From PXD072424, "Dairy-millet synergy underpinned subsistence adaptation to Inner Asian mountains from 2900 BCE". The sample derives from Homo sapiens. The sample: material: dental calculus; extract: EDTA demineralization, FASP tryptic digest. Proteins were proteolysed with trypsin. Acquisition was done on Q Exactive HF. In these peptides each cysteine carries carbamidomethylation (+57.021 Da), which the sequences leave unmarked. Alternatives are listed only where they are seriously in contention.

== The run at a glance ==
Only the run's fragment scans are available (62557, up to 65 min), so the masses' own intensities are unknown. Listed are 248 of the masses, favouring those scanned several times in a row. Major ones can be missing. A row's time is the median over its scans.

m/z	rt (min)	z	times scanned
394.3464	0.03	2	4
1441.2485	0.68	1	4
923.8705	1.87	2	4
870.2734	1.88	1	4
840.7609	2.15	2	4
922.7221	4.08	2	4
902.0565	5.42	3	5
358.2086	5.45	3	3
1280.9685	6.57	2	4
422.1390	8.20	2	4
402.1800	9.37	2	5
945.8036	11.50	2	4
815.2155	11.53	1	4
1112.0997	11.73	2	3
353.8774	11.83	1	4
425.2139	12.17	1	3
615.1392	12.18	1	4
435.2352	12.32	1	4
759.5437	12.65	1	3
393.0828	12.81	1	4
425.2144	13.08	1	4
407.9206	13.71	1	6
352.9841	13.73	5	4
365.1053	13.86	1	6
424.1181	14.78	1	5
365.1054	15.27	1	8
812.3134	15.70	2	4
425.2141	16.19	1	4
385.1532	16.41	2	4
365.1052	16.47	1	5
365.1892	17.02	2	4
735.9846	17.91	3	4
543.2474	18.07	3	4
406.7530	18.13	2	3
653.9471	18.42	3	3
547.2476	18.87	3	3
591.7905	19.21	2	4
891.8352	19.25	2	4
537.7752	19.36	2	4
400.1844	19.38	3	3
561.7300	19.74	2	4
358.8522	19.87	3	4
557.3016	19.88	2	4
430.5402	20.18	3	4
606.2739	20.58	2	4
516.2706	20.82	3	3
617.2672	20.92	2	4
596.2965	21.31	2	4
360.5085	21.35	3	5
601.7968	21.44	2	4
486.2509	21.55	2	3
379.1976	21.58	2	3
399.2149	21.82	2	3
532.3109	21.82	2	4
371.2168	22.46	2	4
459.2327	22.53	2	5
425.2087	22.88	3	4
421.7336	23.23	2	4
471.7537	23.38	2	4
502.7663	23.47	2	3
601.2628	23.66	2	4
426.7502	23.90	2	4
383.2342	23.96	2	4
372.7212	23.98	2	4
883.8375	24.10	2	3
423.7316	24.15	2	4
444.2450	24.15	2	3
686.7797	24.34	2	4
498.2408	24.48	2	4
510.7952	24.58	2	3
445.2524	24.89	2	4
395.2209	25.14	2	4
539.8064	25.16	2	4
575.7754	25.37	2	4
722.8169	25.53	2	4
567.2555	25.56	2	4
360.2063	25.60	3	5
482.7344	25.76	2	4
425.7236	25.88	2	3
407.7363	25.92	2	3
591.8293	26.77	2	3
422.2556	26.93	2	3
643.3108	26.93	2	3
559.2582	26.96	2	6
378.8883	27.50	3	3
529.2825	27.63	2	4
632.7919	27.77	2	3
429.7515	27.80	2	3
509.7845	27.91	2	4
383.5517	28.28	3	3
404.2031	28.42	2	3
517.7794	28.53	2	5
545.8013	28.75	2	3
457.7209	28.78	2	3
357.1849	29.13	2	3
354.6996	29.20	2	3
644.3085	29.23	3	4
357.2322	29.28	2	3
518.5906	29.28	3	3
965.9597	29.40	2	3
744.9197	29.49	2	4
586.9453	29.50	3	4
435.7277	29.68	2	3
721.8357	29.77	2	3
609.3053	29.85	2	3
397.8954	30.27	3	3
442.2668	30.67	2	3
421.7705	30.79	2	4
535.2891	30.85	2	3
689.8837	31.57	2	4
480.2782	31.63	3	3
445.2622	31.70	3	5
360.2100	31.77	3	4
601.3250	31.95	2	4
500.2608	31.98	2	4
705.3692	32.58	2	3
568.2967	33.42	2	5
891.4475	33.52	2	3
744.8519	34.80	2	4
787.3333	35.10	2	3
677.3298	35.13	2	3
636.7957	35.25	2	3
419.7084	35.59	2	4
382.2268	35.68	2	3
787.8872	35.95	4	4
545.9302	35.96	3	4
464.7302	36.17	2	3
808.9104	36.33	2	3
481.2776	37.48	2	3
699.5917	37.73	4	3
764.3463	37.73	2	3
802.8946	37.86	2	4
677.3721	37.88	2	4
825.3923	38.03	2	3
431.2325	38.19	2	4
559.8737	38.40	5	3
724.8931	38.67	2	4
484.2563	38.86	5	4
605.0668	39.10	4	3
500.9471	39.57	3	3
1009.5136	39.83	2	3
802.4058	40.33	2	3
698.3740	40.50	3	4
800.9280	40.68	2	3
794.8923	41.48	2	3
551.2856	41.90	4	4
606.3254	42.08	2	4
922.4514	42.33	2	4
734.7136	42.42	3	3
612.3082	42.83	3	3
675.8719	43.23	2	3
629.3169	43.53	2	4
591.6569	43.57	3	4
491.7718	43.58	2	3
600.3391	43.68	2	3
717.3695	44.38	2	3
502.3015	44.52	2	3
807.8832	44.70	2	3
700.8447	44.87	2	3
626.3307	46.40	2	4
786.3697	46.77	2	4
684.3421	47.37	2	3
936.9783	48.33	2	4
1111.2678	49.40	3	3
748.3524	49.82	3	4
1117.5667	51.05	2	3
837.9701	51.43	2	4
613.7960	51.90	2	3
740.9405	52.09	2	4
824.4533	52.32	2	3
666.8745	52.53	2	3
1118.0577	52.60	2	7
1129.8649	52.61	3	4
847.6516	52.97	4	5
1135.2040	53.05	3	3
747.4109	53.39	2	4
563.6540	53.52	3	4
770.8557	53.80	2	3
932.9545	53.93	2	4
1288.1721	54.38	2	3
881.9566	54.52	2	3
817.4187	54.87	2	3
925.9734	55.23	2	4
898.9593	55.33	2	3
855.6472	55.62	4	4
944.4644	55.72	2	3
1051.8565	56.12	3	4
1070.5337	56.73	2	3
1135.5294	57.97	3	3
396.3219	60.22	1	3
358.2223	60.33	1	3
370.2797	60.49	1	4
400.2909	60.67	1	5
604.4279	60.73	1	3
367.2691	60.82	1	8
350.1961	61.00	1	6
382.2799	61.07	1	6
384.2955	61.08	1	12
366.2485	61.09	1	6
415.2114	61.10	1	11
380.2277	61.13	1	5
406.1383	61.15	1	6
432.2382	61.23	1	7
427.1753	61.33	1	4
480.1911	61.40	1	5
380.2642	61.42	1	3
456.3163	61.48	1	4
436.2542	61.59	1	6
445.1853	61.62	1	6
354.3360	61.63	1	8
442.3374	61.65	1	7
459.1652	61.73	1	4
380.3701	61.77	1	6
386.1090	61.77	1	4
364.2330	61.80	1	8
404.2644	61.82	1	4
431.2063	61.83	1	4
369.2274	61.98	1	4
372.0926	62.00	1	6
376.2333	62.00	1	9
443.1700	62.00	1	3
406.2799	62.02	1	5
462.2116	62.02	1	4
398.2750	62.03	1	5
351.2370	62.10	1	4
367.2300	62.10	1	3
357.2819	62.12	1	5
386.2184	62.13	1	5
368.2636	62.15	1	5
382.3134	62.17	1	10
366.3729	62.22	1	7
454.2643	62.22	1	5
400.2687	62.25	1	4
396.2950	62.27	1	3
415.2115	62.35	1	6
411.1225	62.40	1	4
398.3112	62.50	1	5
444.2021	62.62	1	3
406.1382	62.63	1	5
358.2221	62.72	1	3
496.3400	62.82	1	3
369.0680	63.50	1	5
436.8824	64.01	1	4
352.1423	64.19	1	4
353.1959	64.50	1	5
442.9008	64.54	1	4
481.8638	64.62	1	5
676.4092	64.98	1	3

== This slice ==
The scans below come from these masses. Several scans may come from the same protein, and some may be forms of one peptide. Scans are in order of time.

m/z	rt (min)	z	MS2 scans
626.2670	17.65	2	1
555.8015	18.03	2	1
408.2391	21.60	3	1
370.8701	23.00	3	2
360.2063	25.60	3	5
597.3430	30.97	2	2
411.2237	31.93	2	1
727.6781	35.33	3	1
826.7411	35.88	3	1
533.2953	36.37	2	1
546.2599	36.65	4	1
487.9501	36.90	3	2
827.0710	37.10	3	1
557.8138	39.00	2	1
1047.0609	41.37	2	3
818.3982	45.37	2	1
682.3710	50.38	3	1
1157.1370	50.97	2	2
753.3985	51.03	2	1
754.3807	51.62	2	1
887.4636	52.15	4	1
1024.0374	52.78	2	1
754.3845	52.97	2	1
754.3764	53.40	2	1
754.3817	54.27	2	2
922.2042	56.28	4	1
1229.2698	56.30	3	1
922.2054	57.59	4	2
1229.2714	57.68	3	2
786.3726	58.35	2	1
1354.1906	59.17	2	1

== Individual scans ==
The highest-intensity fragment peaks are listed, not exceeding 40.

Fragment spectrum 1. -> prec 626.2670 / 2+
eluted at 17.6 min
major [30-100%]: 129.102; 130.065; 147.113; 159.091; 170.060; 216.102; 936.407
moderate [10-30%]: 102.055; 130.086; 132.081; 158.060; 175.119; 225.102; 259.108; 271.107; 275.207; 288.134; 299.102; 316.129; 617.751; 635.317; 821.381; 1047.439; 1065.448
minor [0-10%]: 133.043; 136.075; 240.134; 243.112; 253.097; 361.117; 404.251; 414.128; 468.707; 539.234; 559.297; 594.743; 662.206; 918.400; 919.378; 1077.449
Ion assignments:
147.113  y_1 +K
275.207  y_2 +K
404.251  y_3 +Q[Deamidated]
635.317  y_5 +CA
821.381  y_7 +GE
936.407  y_8 +N[Deamidated]
468.707  y_8^2+
1065.448  y_9 +E
316.129  b_2 +WE
129.102  y_1-18
130.086  y_1-17
918.400  y_8-18
919.378  y_8-17
1047.439  y_9-18
414.128  b_3-17
288.134  a_2
617.751  p-17^2+
361.117  internal ECA
102.055  imm(E)
133.043  imm(C(cam))
159.091  imm(W)
Candidate: WEN[Deamidated]GECAQ[Deamidated]KK
Match probability: 0.99

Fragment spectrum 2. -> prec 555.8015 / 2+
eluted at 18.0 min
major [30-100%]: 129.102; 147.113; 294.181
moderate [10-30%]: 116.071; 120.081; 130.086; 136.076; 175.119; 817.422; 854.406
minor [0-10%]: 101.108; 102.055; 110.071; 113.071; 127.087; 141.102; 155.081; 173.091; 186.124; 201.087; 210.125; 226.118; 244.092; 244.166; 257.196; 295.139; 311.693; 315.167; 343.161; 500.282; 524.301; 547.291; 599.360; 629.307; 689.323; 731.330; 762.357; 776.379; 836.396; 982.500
Ion assignments:
147.113  y_1 +K
294.181  y_2 +F
854.406  y_7
982.500  y_8 +K
257.196  b_2 +KK
500.282  b_5 +GAD
817.422  b_7 +VW[Dioxidation]
129.102  y_1-18
130.086  y_1-17
836.396  y_7-18
101.108  a_1
547.291  p-17^2+
244.092  internal GAD
343.161  internal GADV
120.081  imm(F)
Candidate: KKGADVW[Dioxidation]FK
Match probability: 0.90

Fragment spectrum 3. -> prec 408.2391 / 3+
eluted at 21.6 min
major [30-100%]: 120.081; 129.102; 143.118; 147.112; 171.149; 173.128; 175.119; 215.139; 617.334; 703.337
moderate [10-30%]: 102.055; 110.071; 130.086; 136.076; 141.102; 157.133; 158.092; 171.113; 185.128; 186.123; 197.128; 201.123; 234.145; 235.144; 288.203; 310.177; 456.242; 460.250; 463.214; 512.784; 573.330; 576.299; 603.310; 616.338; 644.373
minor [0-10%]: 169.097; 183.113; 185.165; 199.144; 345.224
Ion assignments:
175.119  y_1 +R
456.242  y_8^2+
512.784  y_9^2+ +L
199.144  b_2 +VV
158.092  y_1-17
171.149  a_2
110.071  imm(H)
Candidate: VVLGAHN[Deamidated]LSRR
Match probability: 0.40

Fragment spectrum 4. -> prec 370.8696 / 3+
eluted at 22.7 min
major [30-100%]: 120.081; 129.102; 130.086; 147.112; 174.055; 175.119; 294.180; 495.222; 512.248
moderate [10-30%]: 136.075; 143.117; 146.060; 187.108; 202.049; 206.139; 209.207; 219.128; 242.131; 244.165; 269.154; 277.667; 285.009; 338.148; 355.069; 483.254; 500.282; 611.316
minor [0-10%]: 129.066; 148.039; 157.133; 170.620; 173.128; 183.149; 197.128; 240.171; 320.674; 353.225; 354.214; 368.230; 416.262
Same neutral mass as scan 2, at another charge, but 5 min later. The peaks in common include that scan's b_5, y_1 and y_2.
Ion assignments:
147.112  y_1 +K
294.180  y_2 +F
512.248  y_3 +W[Dioxidation]
611.316  y_4 +V
129.102  b_2^2+ +KK
500.282  b_5 +GAD
130.086  y_1-17
495.222  y_3-17
240.171  b_2-17
368.230  b_4-17
483.254  b_5-17
242.131  b_5-17^2+
129.066  internal GA
120.081  imm(F)
Candidate: KKGADVW[Dioxidation]FK
Match probability: 0.90

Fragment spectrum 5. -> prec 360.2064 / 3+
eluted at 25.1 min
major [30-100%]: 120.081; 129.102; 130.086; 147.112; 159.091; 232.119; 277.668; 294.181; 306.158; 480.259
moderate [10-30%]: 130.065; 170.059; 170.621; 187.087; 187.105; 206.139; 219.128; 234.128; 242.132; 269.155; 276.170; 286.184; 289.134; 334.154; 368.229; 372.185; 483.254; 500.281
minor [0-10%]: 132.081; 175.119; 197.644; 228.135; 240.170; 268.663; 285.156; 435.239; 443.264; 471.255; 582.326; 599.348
Relative to scan 4, the neutral mass is about 31.99 Da lighter. The peaks in common include that scan's b_2^2+, b_5, y_1 and y_2. Moved by the same mass: that scan's y_3 to 480.259.
Ion assignments:
147.112  y_1 +K
294.181  y_2 +F
480.259  y_3 +W
129.102  b_2^2+ +KK
500.281  b_5 +GAD
599.348  b_6 +V
130.086  y_1-17
276.170  y_2-18
232.119  y_3-17^2+
240.170  b_2-17
368.229  b_4-17
483.254  b_5-17
242.132  b_5-17^2+
582.326  b_6-17
306.158  internal WF-28
334.154  internal WF
372.185  internal KGAD
120.081  imm(F)
159.091  imm(W)
Candidate: KKGADVWFK
Match probability: 0.99

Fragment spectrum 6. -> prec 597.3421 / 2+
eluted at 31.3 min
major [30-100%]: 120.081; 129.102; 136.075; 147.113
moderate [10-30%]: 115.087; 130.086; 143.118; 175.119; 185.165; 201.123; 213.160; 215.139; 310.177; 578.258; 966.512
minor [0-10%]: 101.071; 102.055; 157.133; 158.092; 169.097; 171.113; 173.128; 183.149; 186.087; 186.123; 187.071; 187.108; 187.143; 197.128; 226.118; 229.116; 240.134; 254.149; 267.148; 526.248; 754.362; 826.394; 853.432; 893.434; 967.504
Ion assignments:
147.113  y_1 +K
310.177  y_2 +Y
526.248  y_4 +TD
754.362  y_6 +LD
853.432  y_7 +V
966.512  y_8 +L
129.102  y_1-18
130.086  y_1-17
136.075  imm(Y)
Candidate: KVLVLDTDYK
Match probability: 0.99

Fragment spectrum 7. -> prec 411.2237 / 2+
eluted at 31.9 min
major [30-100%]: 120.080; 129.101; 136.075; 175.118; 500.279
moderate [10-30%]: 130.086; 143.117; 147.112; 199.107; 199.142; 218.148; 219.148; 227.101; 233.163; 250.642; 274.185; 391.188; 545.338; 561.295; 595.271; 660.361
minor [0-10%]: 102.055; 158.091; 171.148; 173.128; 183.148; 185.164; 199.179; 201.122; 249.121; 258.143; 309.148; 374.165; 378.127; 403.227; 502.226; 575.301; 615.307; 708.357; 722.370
Ion assignments:
147.112  y_1 +K
391.188  y_3 +DQ[Deamidated]
575.301  y_5 +AL
722.370  y_6 +F
129.101  y_1-18
130.086  y_1-17
258.143  y_2-18
219.148  a_2
120.080  imm(F)
Candidate: VFALDQ[Deamidated]K
Match probability: 0.75

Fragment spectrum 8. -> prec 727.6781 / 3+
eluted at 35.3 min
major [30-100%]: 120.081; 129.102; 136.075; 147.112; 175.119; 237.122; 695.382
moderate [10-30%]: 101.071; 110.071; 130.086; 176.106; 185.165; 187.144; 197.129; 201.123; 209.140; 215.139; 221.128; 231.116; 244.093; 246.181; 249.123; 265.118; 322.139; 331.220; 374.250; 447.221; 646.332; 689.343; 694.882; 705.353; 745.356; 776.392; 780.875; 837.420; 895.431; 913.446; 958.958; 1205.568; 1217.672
Ion assignments:
147.112  y_1 +K
374.250  y_3 +AR
705.353  y_6 +SED
776.392  y_7 +A
913.446  y_8 +H
745.356  y_13^2+
780.875  y_14^2+ +A
837.420  y_15^2+ +L
958.958  y_18^2+ +GAD
265.118  b_2 +TY
322.139  b_3 +G
129.102  y_1-18
130.086  y_1-17
895.431  y_8-18
237.122  a_2
244.093  internal GAD
101.071  imm(Q)
110.071  imm(H)
120.081  imm(F)
136.075  imm(Y)
Candidate: TYGADLASVDFQHASEDARK
Match probability: 0.99

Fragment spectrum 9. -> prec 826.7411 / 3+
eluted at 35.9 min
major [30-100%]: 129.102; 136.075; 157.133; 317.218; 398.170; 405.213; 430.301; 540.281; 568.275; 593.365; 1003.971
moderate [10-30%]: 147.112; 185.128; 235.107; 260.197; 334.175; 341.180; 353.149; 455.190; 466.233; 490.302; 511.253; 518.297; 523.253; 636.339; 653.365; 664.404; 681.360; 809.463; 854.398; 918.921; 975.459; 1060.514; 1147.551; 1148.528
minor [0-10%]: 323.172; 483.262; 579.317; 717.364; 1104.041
Ion assignments:
717.364  y_6
854.398  y_15^2+
918.921  y_16^2+ +E
975.459  y_17^2+ +L
1003.971  y_18^2+ +G
1060.514  y_19^2+ +I
1147.551  y_21^2+ +SS
185.128  b_2 +AI
341.180  b_4-18
157.133  a_2
Candidate: AISSIGLECQSVTSRGDLATCPR
Match probability: 0.90

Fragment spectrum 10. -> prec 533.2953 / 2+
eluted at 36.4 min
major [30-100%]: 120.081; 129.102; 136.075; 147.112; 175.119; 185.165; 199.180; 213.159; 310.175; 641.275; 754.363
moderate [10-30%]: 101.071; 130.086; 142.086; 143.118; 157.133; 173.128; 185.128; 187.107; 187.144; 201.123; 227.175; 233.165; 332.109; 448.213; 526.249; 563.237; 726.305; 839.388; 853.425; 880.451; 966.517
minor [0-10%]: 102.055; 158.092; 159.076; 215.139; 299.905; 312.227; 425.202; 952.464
Relative to scan 6, this peptide measures about 128.09 Da lighter. Recurring here: scan 6's y_1, y_2, y_4, y_6, y_7 and y_8.
Ion assignments:
147.112  y_1 +K
310.175  y_2 +Y
425.202  y_3 +D
526.249  y_4 +T
641.275  y_5 +D
754.363  y_6 +L
853.425  y_7 +V
966.517  y_8 +L
213.159  b_2 +VL
312.227  b_3 +V
129.102  y_1-18
130.086  y_1-17
185.165  a_2
332.109  internal DTD
136.075  imm(Y)
Candidate: VLVLDTDYK
Match probability: 0.99

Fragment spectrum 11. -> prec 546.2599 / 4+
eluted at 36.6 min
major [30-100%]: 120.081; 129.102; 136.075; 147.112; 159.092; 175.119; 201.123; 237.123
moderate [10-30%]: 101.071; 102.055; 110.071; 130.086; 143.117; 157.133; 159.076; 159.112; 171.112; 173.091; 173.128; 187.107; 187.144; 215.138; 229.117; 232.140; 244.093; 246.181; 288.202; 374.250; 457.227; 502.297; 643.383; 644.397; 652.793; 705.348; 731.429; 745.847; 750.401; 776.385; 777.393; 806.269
Compared with scan 8, this peptide measures about 1.00 Da heavier. Shared peaks include scan 8's y_1, y_3, y_6 and y_7. Moved by the same mass, divided by the ion's charge: scan 8's y_13^2+ to 745.847.
Ion assignments:
147.112  y_1 +K
374.250  y_3 +AR
705.348  y_6 +SED
776.385  y_7 +A
457.227  y_8^2+ +H
652.793  y_11^2+ +DFQ[Deamidated]
745.847  y_13^2+ +SV
129.102  y_1-18
130.086  y_1-17
237.123  a_2
244.093  internal GAD
102.055  imm(E)
110.071  imm(H)
120.081  imm(F)
136.075  imm(Y)
Candidate: TYGADLASVDFQ[Deamidated]HASEDARK
Match probability: 0.75
Lower-ranked matches: TYGADLASVDFQHASEDARK with an M+1 precursor (0.10)
Deamidation and a 13C precursor both add about 1 Da.

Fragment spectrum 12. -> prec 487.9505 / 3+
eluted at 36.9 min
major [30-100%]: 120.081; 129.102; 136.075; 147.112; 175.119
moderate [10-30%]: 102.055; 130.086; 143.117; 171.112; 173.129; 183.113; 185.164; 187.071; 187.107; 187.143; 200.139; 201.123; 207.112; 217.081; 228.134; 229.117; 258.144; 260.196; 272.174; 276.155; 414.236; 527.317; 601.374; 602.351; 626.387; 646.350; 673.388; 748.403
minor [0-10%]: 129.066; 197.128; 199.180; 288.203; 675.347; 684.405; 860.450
Ion assignments:
147.112  y_1 +K
260.196  y_2 +L
187.143  y_3^2+ +L
673.388  y_6 +DGQ
201.123  b_2 +TV
129.102  y_1-18
130.086  y_1-17
183.113  b_2-18
173.129  a_2
120.081  imm(F)
Candidate: TVLFLGTGDGQLLK
Match probability: 0.85

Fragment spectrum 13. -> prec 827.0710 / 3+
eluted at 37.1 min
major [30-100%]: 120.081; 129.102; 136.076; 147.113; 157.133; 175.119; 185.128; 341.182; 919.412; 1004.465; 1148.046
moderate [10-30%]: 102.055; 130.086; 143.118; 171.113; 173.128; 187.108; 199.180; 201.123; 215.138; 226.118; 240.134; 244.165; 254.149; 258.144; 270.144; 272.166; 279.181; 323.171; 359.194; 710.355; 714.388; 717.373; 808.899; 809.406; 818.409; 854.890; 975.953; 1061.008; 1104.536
Relative to scan 9, this peptide measures about 0.99 Da heavier. The peaks in common include scan 9's b_2 and y_6. Shifted by that mass, divided by the ion's charge: scan 9's y_15^2+ to 854.890, y_16^2+ to 919.412, y_17^2+ to 975.953, y_18^2+ to 1004.465, y_19^2+ to 1061.008.
Ion assignments:
175.119  y_1 +R
717.373  y_6
710.355  y_13^2+
854.890  y_15^2+ +CQ[Deamidated]
919.412  y_16^2+ +E
975.953  y_17^2+ +L
1004.465  y_18^2+ +G
1061.008  y_19^2+ +I
1148.046  y_21^2+ +SS
185.128  b_2 +AI
272.166  b_3 +S
359.194  b_4 +S
254.149  b_3-18
341.182  b_4-18
157.133  a_2
244.165  a_3
143.118  internal IG-28
171.113  internal IG
173.128  internal IS-28
187.108  internal SV
201.123  internal IS
240.134  internal SIG-18
258.144  internal SIG
102.055  imm(E)
Candidate: AISSIGLECQ[Deamidated]SVTSRGDLATCPR
Match probability: 0.98

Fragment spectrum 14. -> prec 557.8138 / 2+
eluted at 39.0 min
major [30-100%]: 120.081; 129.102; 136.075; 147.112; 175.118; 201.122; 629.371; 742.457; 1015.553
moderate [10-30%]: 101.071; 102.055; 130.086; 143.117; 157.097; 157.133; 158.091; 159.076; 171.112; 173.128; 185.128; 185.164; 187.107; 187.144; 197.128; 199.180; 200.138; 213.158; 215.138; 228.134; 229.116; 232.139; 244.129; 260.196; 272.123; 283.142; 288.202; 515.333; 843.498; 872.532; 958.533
Ion assignments:
175.118  y_1 +R
288.202  y_2 +L
515.333  y_4 +LN
629.371  y_5 +N
742.457  y_6 +L
843.498  y_7 +T
958.533  y_8 +D
1015.553  y_9 +G
157.097  b_2 +VG
272.123  b_3 +D
158.091  y_1-17
129.102  a_2
244.129  a_3
187.144  internal TL-28
197.128  internal TL-18
200.138  internal LN-28
215.138  internal TL
228.134  internal LN
Candidate: VGDTLNLNLR
Match probability: 0.99

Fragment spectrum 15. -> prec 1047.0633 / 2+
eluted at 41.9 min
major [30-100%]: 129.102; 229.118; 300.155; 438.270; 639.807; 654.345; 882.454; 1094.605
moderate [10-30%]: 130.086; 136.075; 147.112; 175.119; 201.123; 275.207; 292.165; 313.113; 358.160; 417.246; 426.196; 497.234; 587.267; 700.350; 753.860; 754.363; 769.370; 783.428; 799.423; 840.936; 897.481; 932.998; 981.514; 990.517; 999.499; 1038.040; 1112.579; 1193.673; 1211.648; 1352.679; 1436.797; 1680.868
Ion assignments:
147.112  y_1 +K
275.207  y_2 +K
438.270  y_3 +Y
654.345  y_5 +TD
769.370  y_6 +D
882.454  y_7 +L
981.514  y_8 +V
1094.605  y_9 +L
1193.673  y_10 +V
1436.797  y_12 +N[Deamidated]K
783.428  y_13^2+ +E
1680.868  y_14 +N[Deamidated]
840.936  y_14^2+
897.481  y_15^2+ +L
932.998  y_16^2+ +A
990.517  y_17^2+ +D
229.118  b_2 +ID
300.155  b_3 +A
999.499  b_9
1112.579  b_10 +L
1211.648  b_11 +V
129.102  y_1-18
130.086  y_1-17
201.123  a_2
1038.040  p-18^2+
292.165  internal YK
358.160  internal LN[Deamidated]E
136.075  imm(Y)
Candidate: IDALN[Deamidated]EN[Deamidated]KVLVLDTDYKK
Match probability: 0.98

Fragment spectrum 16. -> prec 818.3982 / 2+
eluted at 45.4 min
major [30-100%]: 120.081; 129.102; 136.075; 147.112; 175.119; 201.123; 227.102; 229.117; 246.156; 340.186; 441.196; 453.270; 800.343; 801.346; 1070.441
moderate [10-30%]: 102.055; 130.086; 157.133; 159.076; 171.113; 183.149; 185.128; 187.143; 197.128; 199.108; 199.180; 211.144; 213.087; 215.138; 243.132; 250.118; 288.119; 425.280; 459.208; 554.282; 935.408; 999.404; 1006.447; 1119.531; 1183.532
Ion assignments:
147.112  y_1 +K
999.404  y_9
1070.441  y_10 +A
1183.532  y_11 +L
211.144  b_2 +IP
340.186  b_3 +E
453.270  b_4 +L
129.102  y_1-18
130.086  y_1-17
935.408  y_9-64
1006.447  y_10-64
1119.531  y_11-64
183.149  a_2
102.055  imm(E)
Candidate: IPELLASGM[Oxidation]VDN[Deamidated]MTK
Match probability: 0.65
Lower-ranked matches: IPELLASGMVDN[Deamidated]M[Oxidation]TK (0.15)
These differ only in where the modification sits.

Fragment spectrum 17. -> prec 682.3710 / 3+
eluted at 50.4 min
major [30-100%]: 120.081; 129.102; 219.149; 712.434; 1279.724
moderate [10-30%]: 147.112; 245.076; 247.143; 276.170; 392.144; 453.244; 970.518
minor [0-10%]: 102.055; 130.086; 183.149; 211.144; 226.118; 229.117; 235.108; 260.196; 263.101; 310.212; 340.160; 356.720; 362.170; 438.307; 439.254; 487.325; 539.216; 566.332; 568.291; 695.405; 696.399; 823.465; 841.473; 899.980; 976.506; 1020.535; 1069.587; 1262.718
Ion assignments:
147.112  y_1 +K
260.196  y_2 +I
487.325  y_4 +NL
712.434  y_6 +PQ
356.720  y_6^2+
841.473  y_7 +E
970.518  y_8 +E
1069.587  y_9 +V
1279.724  y_11 +PL
899.980  y_15^2+
247.143  b_2 +VF
362.170  b_3 +D
976.506  b_8
129.102  y_1-18
130.086  y_1-17
695.405  y_6-17
823.465  y_7-18
219.149  a_2
183.149  internal PL-28
211.144  internal PL
226.118  internal PQ
229.117  internal VE
235.108  internal FD-28
245.076  internal DE
263.101  internal FD
276.170  internal FK
310.212  internal PLV
340.160  internal PQN
392.144  internal FDE
438.307  internal KPLV
439.254  internal PLVE
453.244  internal PQNL
539.216  internal FDEF
566.332  internal PQNLI
102.055  imm(E)
120.081  imm(F)
Candidate: VFDEFKPLVEEPQNLIK
Match probability: 0.99

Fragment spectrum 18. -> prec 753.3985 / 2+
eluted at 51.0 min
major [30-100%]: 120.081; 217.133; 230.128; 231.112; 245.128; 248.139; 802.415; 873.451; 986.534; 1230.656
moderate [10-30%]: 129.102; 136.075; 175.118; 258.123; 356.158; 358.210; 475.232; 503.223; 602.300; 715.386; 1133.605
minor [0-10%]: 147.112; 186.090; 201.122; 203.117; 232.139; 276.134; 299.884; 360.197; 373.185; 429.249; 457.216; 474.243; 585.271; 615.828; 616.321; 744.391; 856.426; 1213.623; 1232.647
Ion assignments:
175.118  y_1 +R
232.139  y_2 +G
360.197  y_3 +Q
474.243  y_4 +N
602.300  y_5 +Q
715.386  y_6 +I
802.415  y_7 +S
873.451  y_8 +A
986.534  y_9 +L
1133.605  y_10 +F
1230.656  y_11 +P
615.828  y_11^2+
276.134  b_2 +QF
373.185  b_3 +P
457.216  y_4-17
585.271  y_5-17
856.426  y_8-17
1213.623  y_11-17
258.123  b_2-18
356.158  b_3-17
503.223  b_4-17
248.139  a_2
744.391  p-18^2+
201.122  internal SI
217.133  internal FP-28
245.128  internal FP
358.210  internal PFL
429.249  internal PFLA
120.081  imm(F)
Candidate: QFPFLASIQNQGR
Match probability: 0.99

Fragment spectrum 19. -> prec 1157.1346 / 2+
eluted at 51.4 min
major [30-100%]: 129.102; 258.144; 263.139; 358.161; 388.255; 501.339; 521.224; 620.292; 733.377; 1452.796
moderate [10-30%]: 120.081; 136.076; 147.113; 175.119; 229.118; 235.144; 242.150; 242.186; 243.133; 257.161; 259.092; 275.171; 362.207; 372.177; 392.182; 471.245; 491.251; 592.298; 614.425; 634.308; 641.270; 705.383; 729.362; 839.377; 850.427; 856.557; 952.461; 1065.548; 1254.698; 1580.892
Ion assignments:
147.113  y_1 +K
275.171  y_2 +Q
388.255  y_3 +L
501.339  y_4 +L
614.425  y_5 +I
856.557  y_7 +LE
1254.698  y_11
1452.796  y_13 +PT
1580.892  y_14 +K
263.139  b_2 +VY
362.207  b_3 +V
491.251  b_4 +E
620.292  b_5 +E
733.377  b_6 +L
729.362  b_13^2+
850.427  b_15^2+ +LE
129.102  y_1-18
257.161  y_2-18
258.144  y_2-17
235.144  a_2
592.298  a_5
705.383  a_6
229.118  internal VE
242.150  internal LQ
242.186  internal LK
243.133  internal EL
259.092  internal EE
358.161  internal VEE
372.177  internal EEL
392.182  internal YVE
471.245  internal VEEL
521.224  internal YVEE
136.076  imm(Y)
Candidate: VYVEELKPTPEGDLEILLQK
Match probability: 0.99

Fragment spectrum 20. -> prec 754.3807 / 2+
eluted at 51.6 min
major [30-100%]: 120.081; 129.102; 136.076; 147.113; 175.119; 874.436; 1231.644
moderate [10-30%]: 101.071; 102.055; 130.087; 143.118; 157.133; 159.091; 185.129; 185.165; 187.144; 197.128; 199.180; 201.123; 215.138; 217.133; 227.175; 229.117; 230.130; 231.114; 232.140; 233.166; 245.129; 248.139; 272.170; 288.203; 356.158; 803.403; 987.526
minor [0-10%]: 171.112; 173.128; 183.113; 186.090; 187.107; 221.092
Ion assignments:
175.119  y_1 +R
232.140  y_2 +G
803.403  y_7
874.436  y_8 +A
987.526  y_9 +L
1231.644  y_11 +PF
356.158  b_3-18
102.055  a_1
101.071  imm(Q)
120.081  imm(F)
Candidate: Q[Deamidated]FPFLASIQNQ[Deamidated]GR
Match probability: 0.40
Lower-ranked matches: Q[Deamidated]FPFLASIQ[Deamidated]NQGR (0.25); Q[Deamidated]FPFLASIQN[Deamidated]QGR (0.20); QFPFLASIQNQ[Deamidated]GR with an M+1 precursor (0.10)

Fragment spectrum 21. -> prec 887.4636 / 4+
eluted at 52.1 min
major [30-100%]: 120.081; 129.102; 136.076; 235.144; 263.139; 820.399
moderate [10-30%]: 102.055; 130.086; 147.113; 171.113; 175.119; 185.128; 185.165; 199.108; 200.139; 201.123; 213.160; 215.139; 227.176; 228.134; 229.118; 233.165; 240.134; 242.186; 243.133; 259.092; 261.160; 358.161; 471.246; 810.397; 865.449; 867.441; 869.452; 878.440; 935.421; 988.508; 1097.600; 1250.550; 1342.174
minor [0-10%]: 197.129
Ion assignments:
147.113  y_1 +K
820.399  y_7
935.421  y_8 +N[Deamidated]
1250.550  y_10 +WE
810.397  y_13^2+ +LQK
263.139  b_2 +VY
129.102  y_1-18
130.086  y_1-17
235.144  a_2
171.113  internal PT-28
199.108  internal PT
201.123  internal VE-28
215.139  internal EL-28
227.176  internal IL
229.118  internal VE
242.186  internal LK
243.133  internal EL
259.092  internal EE
358.161  internal VEE
471.246  internal VEEL
102.055  imm(E)
136.076  imm(Y)
Candidate: VYVEELKPTPEGDLEILLQKWEN[Deamidated]GECAQKK with an M+2 precursor
Match probability: 0.60

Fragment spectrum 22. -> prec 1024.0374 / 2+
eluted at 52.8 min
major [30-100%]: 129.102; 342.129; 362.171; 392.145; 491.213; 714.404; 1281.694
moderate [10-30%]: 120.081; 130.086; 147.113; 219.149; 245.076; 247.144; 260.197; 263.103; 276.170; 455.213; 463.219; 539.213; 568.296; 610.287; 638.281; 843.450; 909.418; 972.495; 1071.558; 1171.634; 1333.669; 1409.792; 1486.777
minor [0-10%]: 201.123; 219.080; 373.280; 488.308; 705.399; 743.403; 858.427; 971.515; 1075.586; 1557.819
Relative to scan 17, this peptide measures about 1.97 Da heavier. The peaks in common include that scan's b_2, b_3, y_1 and y_2. Shifted by that mass: scan 17's y_6 to 714.404, y_7 to 843.450, y_8 to 972.495, y_9 to 1071.558, y_11 to 1281.694.
Ion assignments:
147.113  y_1 +K
260.197  y_2 +I
373.280  y_3 +L
488.308  y_4 +N[Deamidated]
714.404  y_6 +PQ[Deamidated]
843.450  y_7 +E
972.495  y_8 +E
1071.558  y_9 +V
1281.694  y_11 +PL
1409.792  y_12 +K
705.399  y_12^2+
247.144  b_2 +VF
362.171  b_3 +D
491.213  b_4 +E
638.281  b_5 +F
1075.586  b_9
1333.669  b_11 +EE
129.102  y_1-18
130.086  y_1-17
219.149  a_2
463.219  a_4
610.287  a_5
245.076  internal DE
263.103  internal FD
276.170  internal FK
342.129  internal PQ[Deamidated]N[Deamidated]
392.145  internal FDE
455.213  internal VEEP
539.213  internal FDEF
568.296  internal PLVEE
120.081  imm(F)
Candidate: VFDEFKPLVEEPQ[Deamidated]N[Deamidated]LIK
Match probability: 0.98

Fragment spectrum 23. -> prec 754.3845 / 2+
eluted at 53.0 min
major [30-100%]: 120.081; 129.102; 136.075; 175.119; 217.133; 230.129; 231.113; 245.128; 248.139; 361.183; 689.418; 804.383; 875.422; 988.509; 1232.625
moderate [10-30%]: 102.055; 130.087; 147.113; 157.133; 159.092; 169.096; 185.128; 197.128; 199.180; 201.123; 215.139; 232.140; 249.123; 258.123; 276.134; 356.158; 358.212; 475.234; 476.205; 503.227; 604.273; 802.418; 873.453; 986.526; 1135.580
Against scan 18, this peptide measures about 1.97 Da heavier. Shared peaks include scan 18's b_2, y_1 and y_2. Moved by the same mass: that scan's y_4 to 476.205, y_5 to 604.273, y_7 to 804.383, y_8 to 875.422, y_9 to 988.509.
Ion assignments:
175.119  y_1 +R
232.140  y_2 +G
361.183  y_3 +Q[Deamidated]
476.205  y_4 +N[Deamidated]
604.273  y_5 +Q
804.383  y_7 +SI
875.422  y_8 +A
988.509  y_9 +L
1135.580  y_10 +F
1232.625  y_11 +P
276.134  b_2 +QF
258.123  b_2-18
356.158  b_3-17
503.227  b_4-17
248.139  a_2
157.133  internal LA-28
185.128  internal LA
201.123  internal SI
217.133  internal FP-28
245.128  internal FP
358.212  internal PFL
120.081  imm(F)
Candidate: QFPFLASIQN[Deamidated]Q[Deamidated]GR
Match probability: 0.95

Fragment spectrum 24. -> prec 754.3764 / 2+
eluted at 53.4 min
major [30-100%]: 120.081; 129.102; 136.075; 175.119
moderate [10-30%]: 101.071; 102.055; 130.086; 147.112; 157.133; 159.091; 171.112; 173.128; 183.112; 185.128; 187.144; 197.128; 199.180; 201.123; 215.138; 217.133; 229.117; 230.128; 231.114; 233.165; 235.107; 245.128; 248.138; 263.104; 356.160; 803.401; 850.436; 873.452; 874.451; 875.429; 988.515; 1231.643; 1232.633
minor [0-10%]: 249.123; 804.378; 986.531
Ion assignments:
175.119  y_1 +R
804.378  y_7
875.429  y_8 +A
988.515  y_9 +L
1232.633  y_11 +PF
356.160  b_3-17
101.071  a_1
248.138  a_2
120.081  imm(F)
Candidate: QFPFLASIQN[Deamidated]Q[Deamidated]GR
Match probability: 0.10
Lower-ranked matches: QFPFLASIQ[Deamidated]NQ[Deamidated]GR (0.10); QFPFLASIQ[Deamidated]N[Deamidated]QGR (0.10)
These differ only in where the modification sits.

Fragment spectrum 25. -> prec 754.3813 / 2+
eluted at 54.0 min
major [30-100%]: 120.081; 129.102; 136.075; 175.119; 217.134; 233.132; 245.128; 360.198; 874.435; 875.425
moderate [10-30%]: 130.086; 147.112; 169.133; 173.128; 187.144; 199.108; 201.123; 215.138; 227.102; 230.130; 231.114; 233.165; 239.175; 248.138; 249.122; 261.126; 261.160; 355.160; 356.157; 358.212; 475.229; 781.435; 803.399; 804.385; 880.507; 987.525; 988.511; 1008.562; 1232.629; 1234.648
The same precursor as scan 23. A modification may sit on another residue here, which would move the fragments between the two sites. Recurring here: scan 23's y_1, y_7, y_8, y_9 and y_11.
Ion assignments:
175.119  y_1 +R
360.198  y_3 +QG
475.229  y_4 +N[Deamidated]
804.385  y_7 +SIQ[Deamidated]
875.425  y_8 +A
988.511  y_9 +L
1232.629  y_11 +PF
356.157  b_3-17
248.138  a_2
358.212  internal PFL
120.081  imm(F)
Candidate: QFPFLASIQ[Deamidated]N[Deamidated]QGR
Match probability: 0.90

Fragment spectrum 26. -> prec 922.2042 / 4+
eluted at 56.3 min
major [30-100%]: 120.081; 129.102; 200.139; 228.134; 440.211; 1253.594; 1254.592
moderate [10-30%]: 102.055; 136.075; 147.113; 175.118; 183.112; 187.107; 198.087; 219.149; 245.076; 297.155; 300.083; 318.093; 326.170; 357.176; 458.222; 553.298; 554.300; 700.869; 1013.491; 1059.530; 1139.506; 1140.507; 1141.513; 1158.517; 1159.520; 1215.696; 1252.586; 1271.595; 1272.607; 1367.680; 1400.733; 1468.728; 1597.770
Ion assignments:
147.113  y_1 +K
1013.491  y_8
129.102  y_1-18
1271.595  b_21-18^2+
219.149  a_2
102.055  imm(E)
120.081  imm(F)
136.075  imm(Y)
Candidate: VFDEFKPLVEEPQN[Deamidated]LIKQN[Deamidated]CELFEQLGEYK
Match probability: 0.10
Lower-ranked matches: VFDEFKPLVEEPQNLIKQN[Deamidated]CELFEQLGEYK with an M+1 precursor (0.10); VFDEFKPLVEEPQN[Deamidated]LIKQ[Deamidated]NCELFEQLGEYK (0.05); VFDEFKPLVEEPQNLIKQ[Deamidated]N[Deamidated]CELFEQLGEYK (0.05)

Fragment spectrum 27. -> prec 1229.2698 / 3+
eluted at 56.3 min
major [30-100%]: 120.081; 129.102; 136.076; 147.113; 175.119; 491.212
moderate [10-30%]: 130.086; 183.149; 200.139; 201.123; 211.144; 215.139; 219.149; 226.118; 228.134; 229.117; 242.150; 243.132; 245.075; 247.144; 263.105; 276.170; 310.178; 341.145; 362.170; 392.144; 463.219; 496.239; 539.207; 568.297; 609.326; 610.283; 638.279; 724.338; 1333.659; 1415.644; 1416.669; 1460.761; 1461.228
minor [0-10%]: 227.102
Ion assignments:
147.113  y_1 +K
310.178  y_2 +Y
496.239  y_4 +GE
609.326  y_5 +L
1415.644  y_11
247.144  b_2 +VF
362.170  b_3 +D
491.212  b_4 +E
638.279  b_5 +F
1333.659  b_11
129.102  y_1-18
130.086  y_1-17
219.149  a_2
463.219  a_4
610.283  a_5
392.144  internal FDE
568.297  internal PLVEE
120.081  imm(F)
136.076  imm(Y)
Candidate: VFDEFKPLVEEPQNLIKQN[Deamidated]CELFEQLGEYK with an M+1 precursor
Match probability: 0.15
Lower-ranked matches: VFDEFKPLVEEPQN[Deamidated]LIKQN[Deamidated]CELFEQLGEYK (0.15); VFDEFKPLVEEPQ[Deamidated]NLIKQN[Deamidated]CELFEQLGEYK (0.15); VFDEFKPLVEEPQNLIKQ[Deamidated]N[Deamidated]CELFEQLGEYK (0.10)

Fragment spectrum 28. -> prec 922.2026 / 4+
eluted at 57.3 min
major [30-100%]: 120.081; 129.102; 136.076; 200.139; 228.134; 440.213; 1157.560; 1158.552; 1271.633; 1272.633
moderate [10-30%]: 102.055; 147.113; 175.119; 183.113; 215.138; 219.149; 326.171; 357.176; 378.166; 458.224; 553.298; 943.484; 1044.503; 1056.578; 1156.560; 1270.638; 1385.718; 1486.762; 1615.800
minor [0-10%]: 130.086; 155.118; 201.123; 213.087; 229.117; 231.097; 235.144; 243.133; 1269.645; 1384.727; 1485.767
Ion assignments: none
Candidate: not identified

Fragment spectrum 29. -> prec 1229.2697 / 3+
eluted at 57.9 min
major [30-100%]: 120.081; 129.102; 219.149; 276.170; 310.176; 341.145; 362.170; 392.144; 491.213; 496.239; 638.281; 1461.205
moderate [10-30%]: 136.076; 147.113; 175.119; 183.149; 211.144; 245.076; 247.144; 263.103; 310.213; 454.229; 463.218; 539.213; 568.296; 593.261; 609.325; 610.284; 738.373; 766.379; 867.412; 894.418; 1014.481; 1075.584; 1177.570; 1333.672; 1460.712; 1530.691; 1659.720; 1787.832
Against scan 22, the neutral mass is about 1638.73 Da heavier. Shared peaks include scan 22's b_2, b_3, b_4, b_5, b_9, b_11 and y_1.
Ion assignments:
147.113  y_1 +K
310.176  y_2 +Y
496.239  y_4 +GE
609.325  y_5 +L
738.373  y_6 +Q[Deamidated]
867.412  y_7 +E
1014.481  y_8 +F
1530.691  y_12
1659.720  y_13 +Q[Deamidated]
1787.832  y_14 +K
894.418  y_14^2+
1460.712  y_24^2+
247.144  b_2 +VF
362.170  b_3 +D
491.213  b_4 +E
638.281  b_5 +F
766.379  b_6 +K
1075.584  b_9 +PLV
1333.672  b_11 +EE
129.102  y_1-18
219.149  a_2
463.218  a_4
610.284  a_5
183.149  internal PL-28
211.144  internal PL
245.076  internal DE
263.103  internal FD
276.170  internal FK
310.213  internal PLV
392.144  internal FDE
539.213  internal FDEF
568.296  internal PLVEE
120.081  imm(F)
136.076  imm(Y)
Candidate: VFDEFKPLVEEPQNLIKQ[Deamidated]NCELFEQ[Deamidated]LGEYK
Match probability: 0.90
Lower-ranked matches: VFDEFKPLVEEPQNLIKQN[Deamidated]CELFEQ[Deamidated]LGEYK (0.10)
These differ only in where the modification sits.

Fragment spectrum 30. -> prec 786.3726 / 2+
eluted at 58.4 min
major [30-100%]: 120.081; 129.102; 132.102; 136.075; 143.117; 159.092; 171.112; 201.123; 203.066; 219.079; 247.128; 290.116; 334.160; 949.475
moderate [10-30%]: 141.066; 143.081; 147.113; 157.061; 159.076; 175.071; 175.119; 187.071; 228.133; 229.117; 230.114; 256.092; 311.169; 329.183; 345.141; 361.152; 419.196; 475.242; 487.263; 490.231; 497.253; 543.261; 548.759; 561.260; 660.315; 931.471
Ion assignments:
132.102  y_1 +I
247.128  y_2 +D
334.160  y_3 +S
171.112  b_2 +VA
228.133  b_3 +G
329.183  b_4 +T
949.475  b_9
229.117  y_2-18
311.169  b_4-18
497.253  b_5-18
660.315  b_6-18
931.471  b_9-18
143.117  a_2
141.066  internal GT-18
143.081  internal AA
159.076  internal GT
175.071  internal SD-28
201.123  internal SL
203.066  internal SD
219.079  internal AM[Oxidation]
230.114  internal AGT
290.116  internal AM[Oxidation]A
345.141  internal AASD
361.152  internal AM[Oxidation]AA
419.196  internal SLAM[Oxidation]
136.075  imm(Y)
159.092  imm(W)
Candidate: VAGTWYSLAM[Oxidation]AASDI
Match probability: 0.99

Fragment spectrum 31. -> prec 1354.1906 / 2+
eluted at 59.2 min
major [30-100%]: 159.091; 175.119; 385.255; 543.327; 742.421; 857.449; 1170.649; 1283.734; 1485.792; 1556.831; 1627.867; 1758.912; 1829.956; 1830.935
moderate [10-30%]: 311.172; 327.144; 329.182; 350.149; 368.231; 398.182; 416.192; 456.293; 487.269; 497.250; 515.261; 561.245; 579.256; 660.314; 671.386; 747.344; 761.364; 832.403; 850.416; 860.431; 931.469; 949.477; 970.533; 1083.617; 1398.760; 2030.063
Ion assignments:
175.119  y_1 +R
385.255  y_3 +PL
456.293  y_4 +A
543.327  y_5 +S
671.386  y_6 +Q
742.421  y_7 +A
857.449  y_8 +D
970.533  y_9 +L
1083.617  y_10 +L
1170.649  y_11 +S
1283.734  y_12 +I
1398.760  y_13 +D
1485.792  y_14 +S
1556.831  y_15 +A
1627.867  y_16 +A
1758.912  y_17 +M
1829.956  y_18 +A
2030.063  y_20 +SL
329.182  b_4
515.261  b_5 +W
949.477  b_9
368.231  y_3-17
311.172  b_4-18
497.250  b_5-18
660.314  b_6-18
747.344  b_7-18
860.431  b_8-18
931.469  b_9-18
487.269  a_5
350.149  internal WY
416.192  internal AGTW
159.091  imm(W)
Candidate: VAGTWYSLAMAASDISLLDAQSAPLR
Match probability: 0.99

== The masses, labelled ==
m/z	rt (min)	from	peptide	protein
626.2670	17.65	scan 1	WEN[Deamidated]GECAQ[Deamidated]KK	LGB of Bos taurus, a contaminant
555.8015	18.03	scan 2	KKGADVW[Dioxidation]FK	S100A8
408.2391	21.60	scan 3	VVLGAHN[Deamidated]LSRR (only a guess)	ELANE, if the peptide is right
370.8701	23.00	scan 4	KKGADVW[Dioxidation]FK	S100A8
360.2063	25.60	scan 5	KKGADVWFK	S100A8
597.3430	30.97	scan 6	KVLVLDTDYK	LGB of Bos taurus, a contaminant
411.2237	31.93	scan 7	VFALDQ[Deamidated]K (uncertain)	C4A (or a close relative), if the peptide is right
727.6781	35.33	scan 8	TYGADLASVDFQHASEDARK	SERPINB1
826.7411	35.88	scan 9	AISSIGLECQSVTSRGDLATCPR	RETN
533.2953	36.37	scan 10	VLVLDTDYK	LGB of Bos taurus, a contaminant
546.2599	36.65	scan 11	TYGADLASVDFQ[Deamidated]HASEDARK (uncertain)	SERPINB1
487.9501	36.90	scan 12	TVLFLGTGDGQLLK	-
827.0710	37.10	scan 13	AISSIGLECQ[Deamidated]SVTSRGDLATCPR	RETN
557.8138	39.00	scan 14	VGDTLNLNLR	C4A (or a close relative)
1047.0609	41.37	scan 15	IDALN[Deamidated]EN[Deamidated]KVLVLDTDYKK	LGB of Bos taurus, a contaminant
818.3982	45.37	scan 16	IPELLASGM[Oxidation]VDN[Deamidated]MTK (uncertain)	SERPINB1, if the peptide is right
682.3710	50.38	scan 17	VFDEFKPLVEEPQNLIK	ALB
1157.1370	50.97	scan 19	VYVEELKPTPEGDLEILLQK	LGB of Bos taurus, a contaminant
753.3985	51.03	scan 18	QFPFLASIQNQGR	AZU1
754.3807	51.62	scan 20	Q[Deamidated]FPFLASIQNQ[Deamidated]GR (modification uncertain)	AZU1
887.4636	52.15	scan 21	VYVEELKPTPEGDLEILLQKWEN[Deamidated]GECAQKK with an M+2 precursor (uncertain)	LGB of Bos taurus, a contaminant, if the peptide is right
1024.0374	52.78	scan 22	VFDEFKPLVEEPQ[Deamidated]N[Deamidated]LIK	ALB
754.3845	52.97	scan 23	QFPFLASIQN[Deamidated]Q[Deamidated]GR	AZU1
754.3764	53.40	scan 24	QFPFLASIQN[Deamidated]Q[Deamidated]GR (only a guess)	AZU1, if the peptide is right
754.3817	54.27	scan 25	QFPFLASIQ[Deamidated]N[Deamidated]QGR	AZU1
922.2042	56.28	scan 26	VFDEFKPLVEEPQN[Deamidated]LIKQN[Deamidated]CELFEQLGEYK (only a guess)	ALB, if the peptide is right
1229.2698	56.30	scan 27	VFDEFKPLVEEPQNLIKQN[Deamidated]CELFEQLGEYK with an M+1 precursor (only a guess)	ALB, if the peptide is right
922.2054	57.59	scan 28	no label	-
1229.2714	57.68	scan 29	VFDEFKPLVEEPQNLIKQ[Deamidated]NCELFEQ[Deamidated]LGEYK (site uncertain)	ALB
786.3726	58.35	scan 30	VAGTWYSLAM[Oxidation]AASDI	LGB of Bos taurus, a contaminant
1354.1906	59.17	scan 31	VAGTWYSLAMAASDISLLDAQSAPLR	LGB of Bos taurus, a contaminant

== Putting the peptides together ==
- Scans 1, 6, 10, 15, 19, 30 and 31: 7 peptides of Beta-lactoglobulin (LGB, P02754, Bos taurus), a common contaminant. These scans cover residues 31-86 and 100-117 of its 178 residues. Scan 21 may belong here too.
- Scans 17, 22 and 29: 2 peptides of Albumin (ALB, P02768). These scans cover residues 397-426 of its 609 residues. Scans 26 and 27 may belong here too.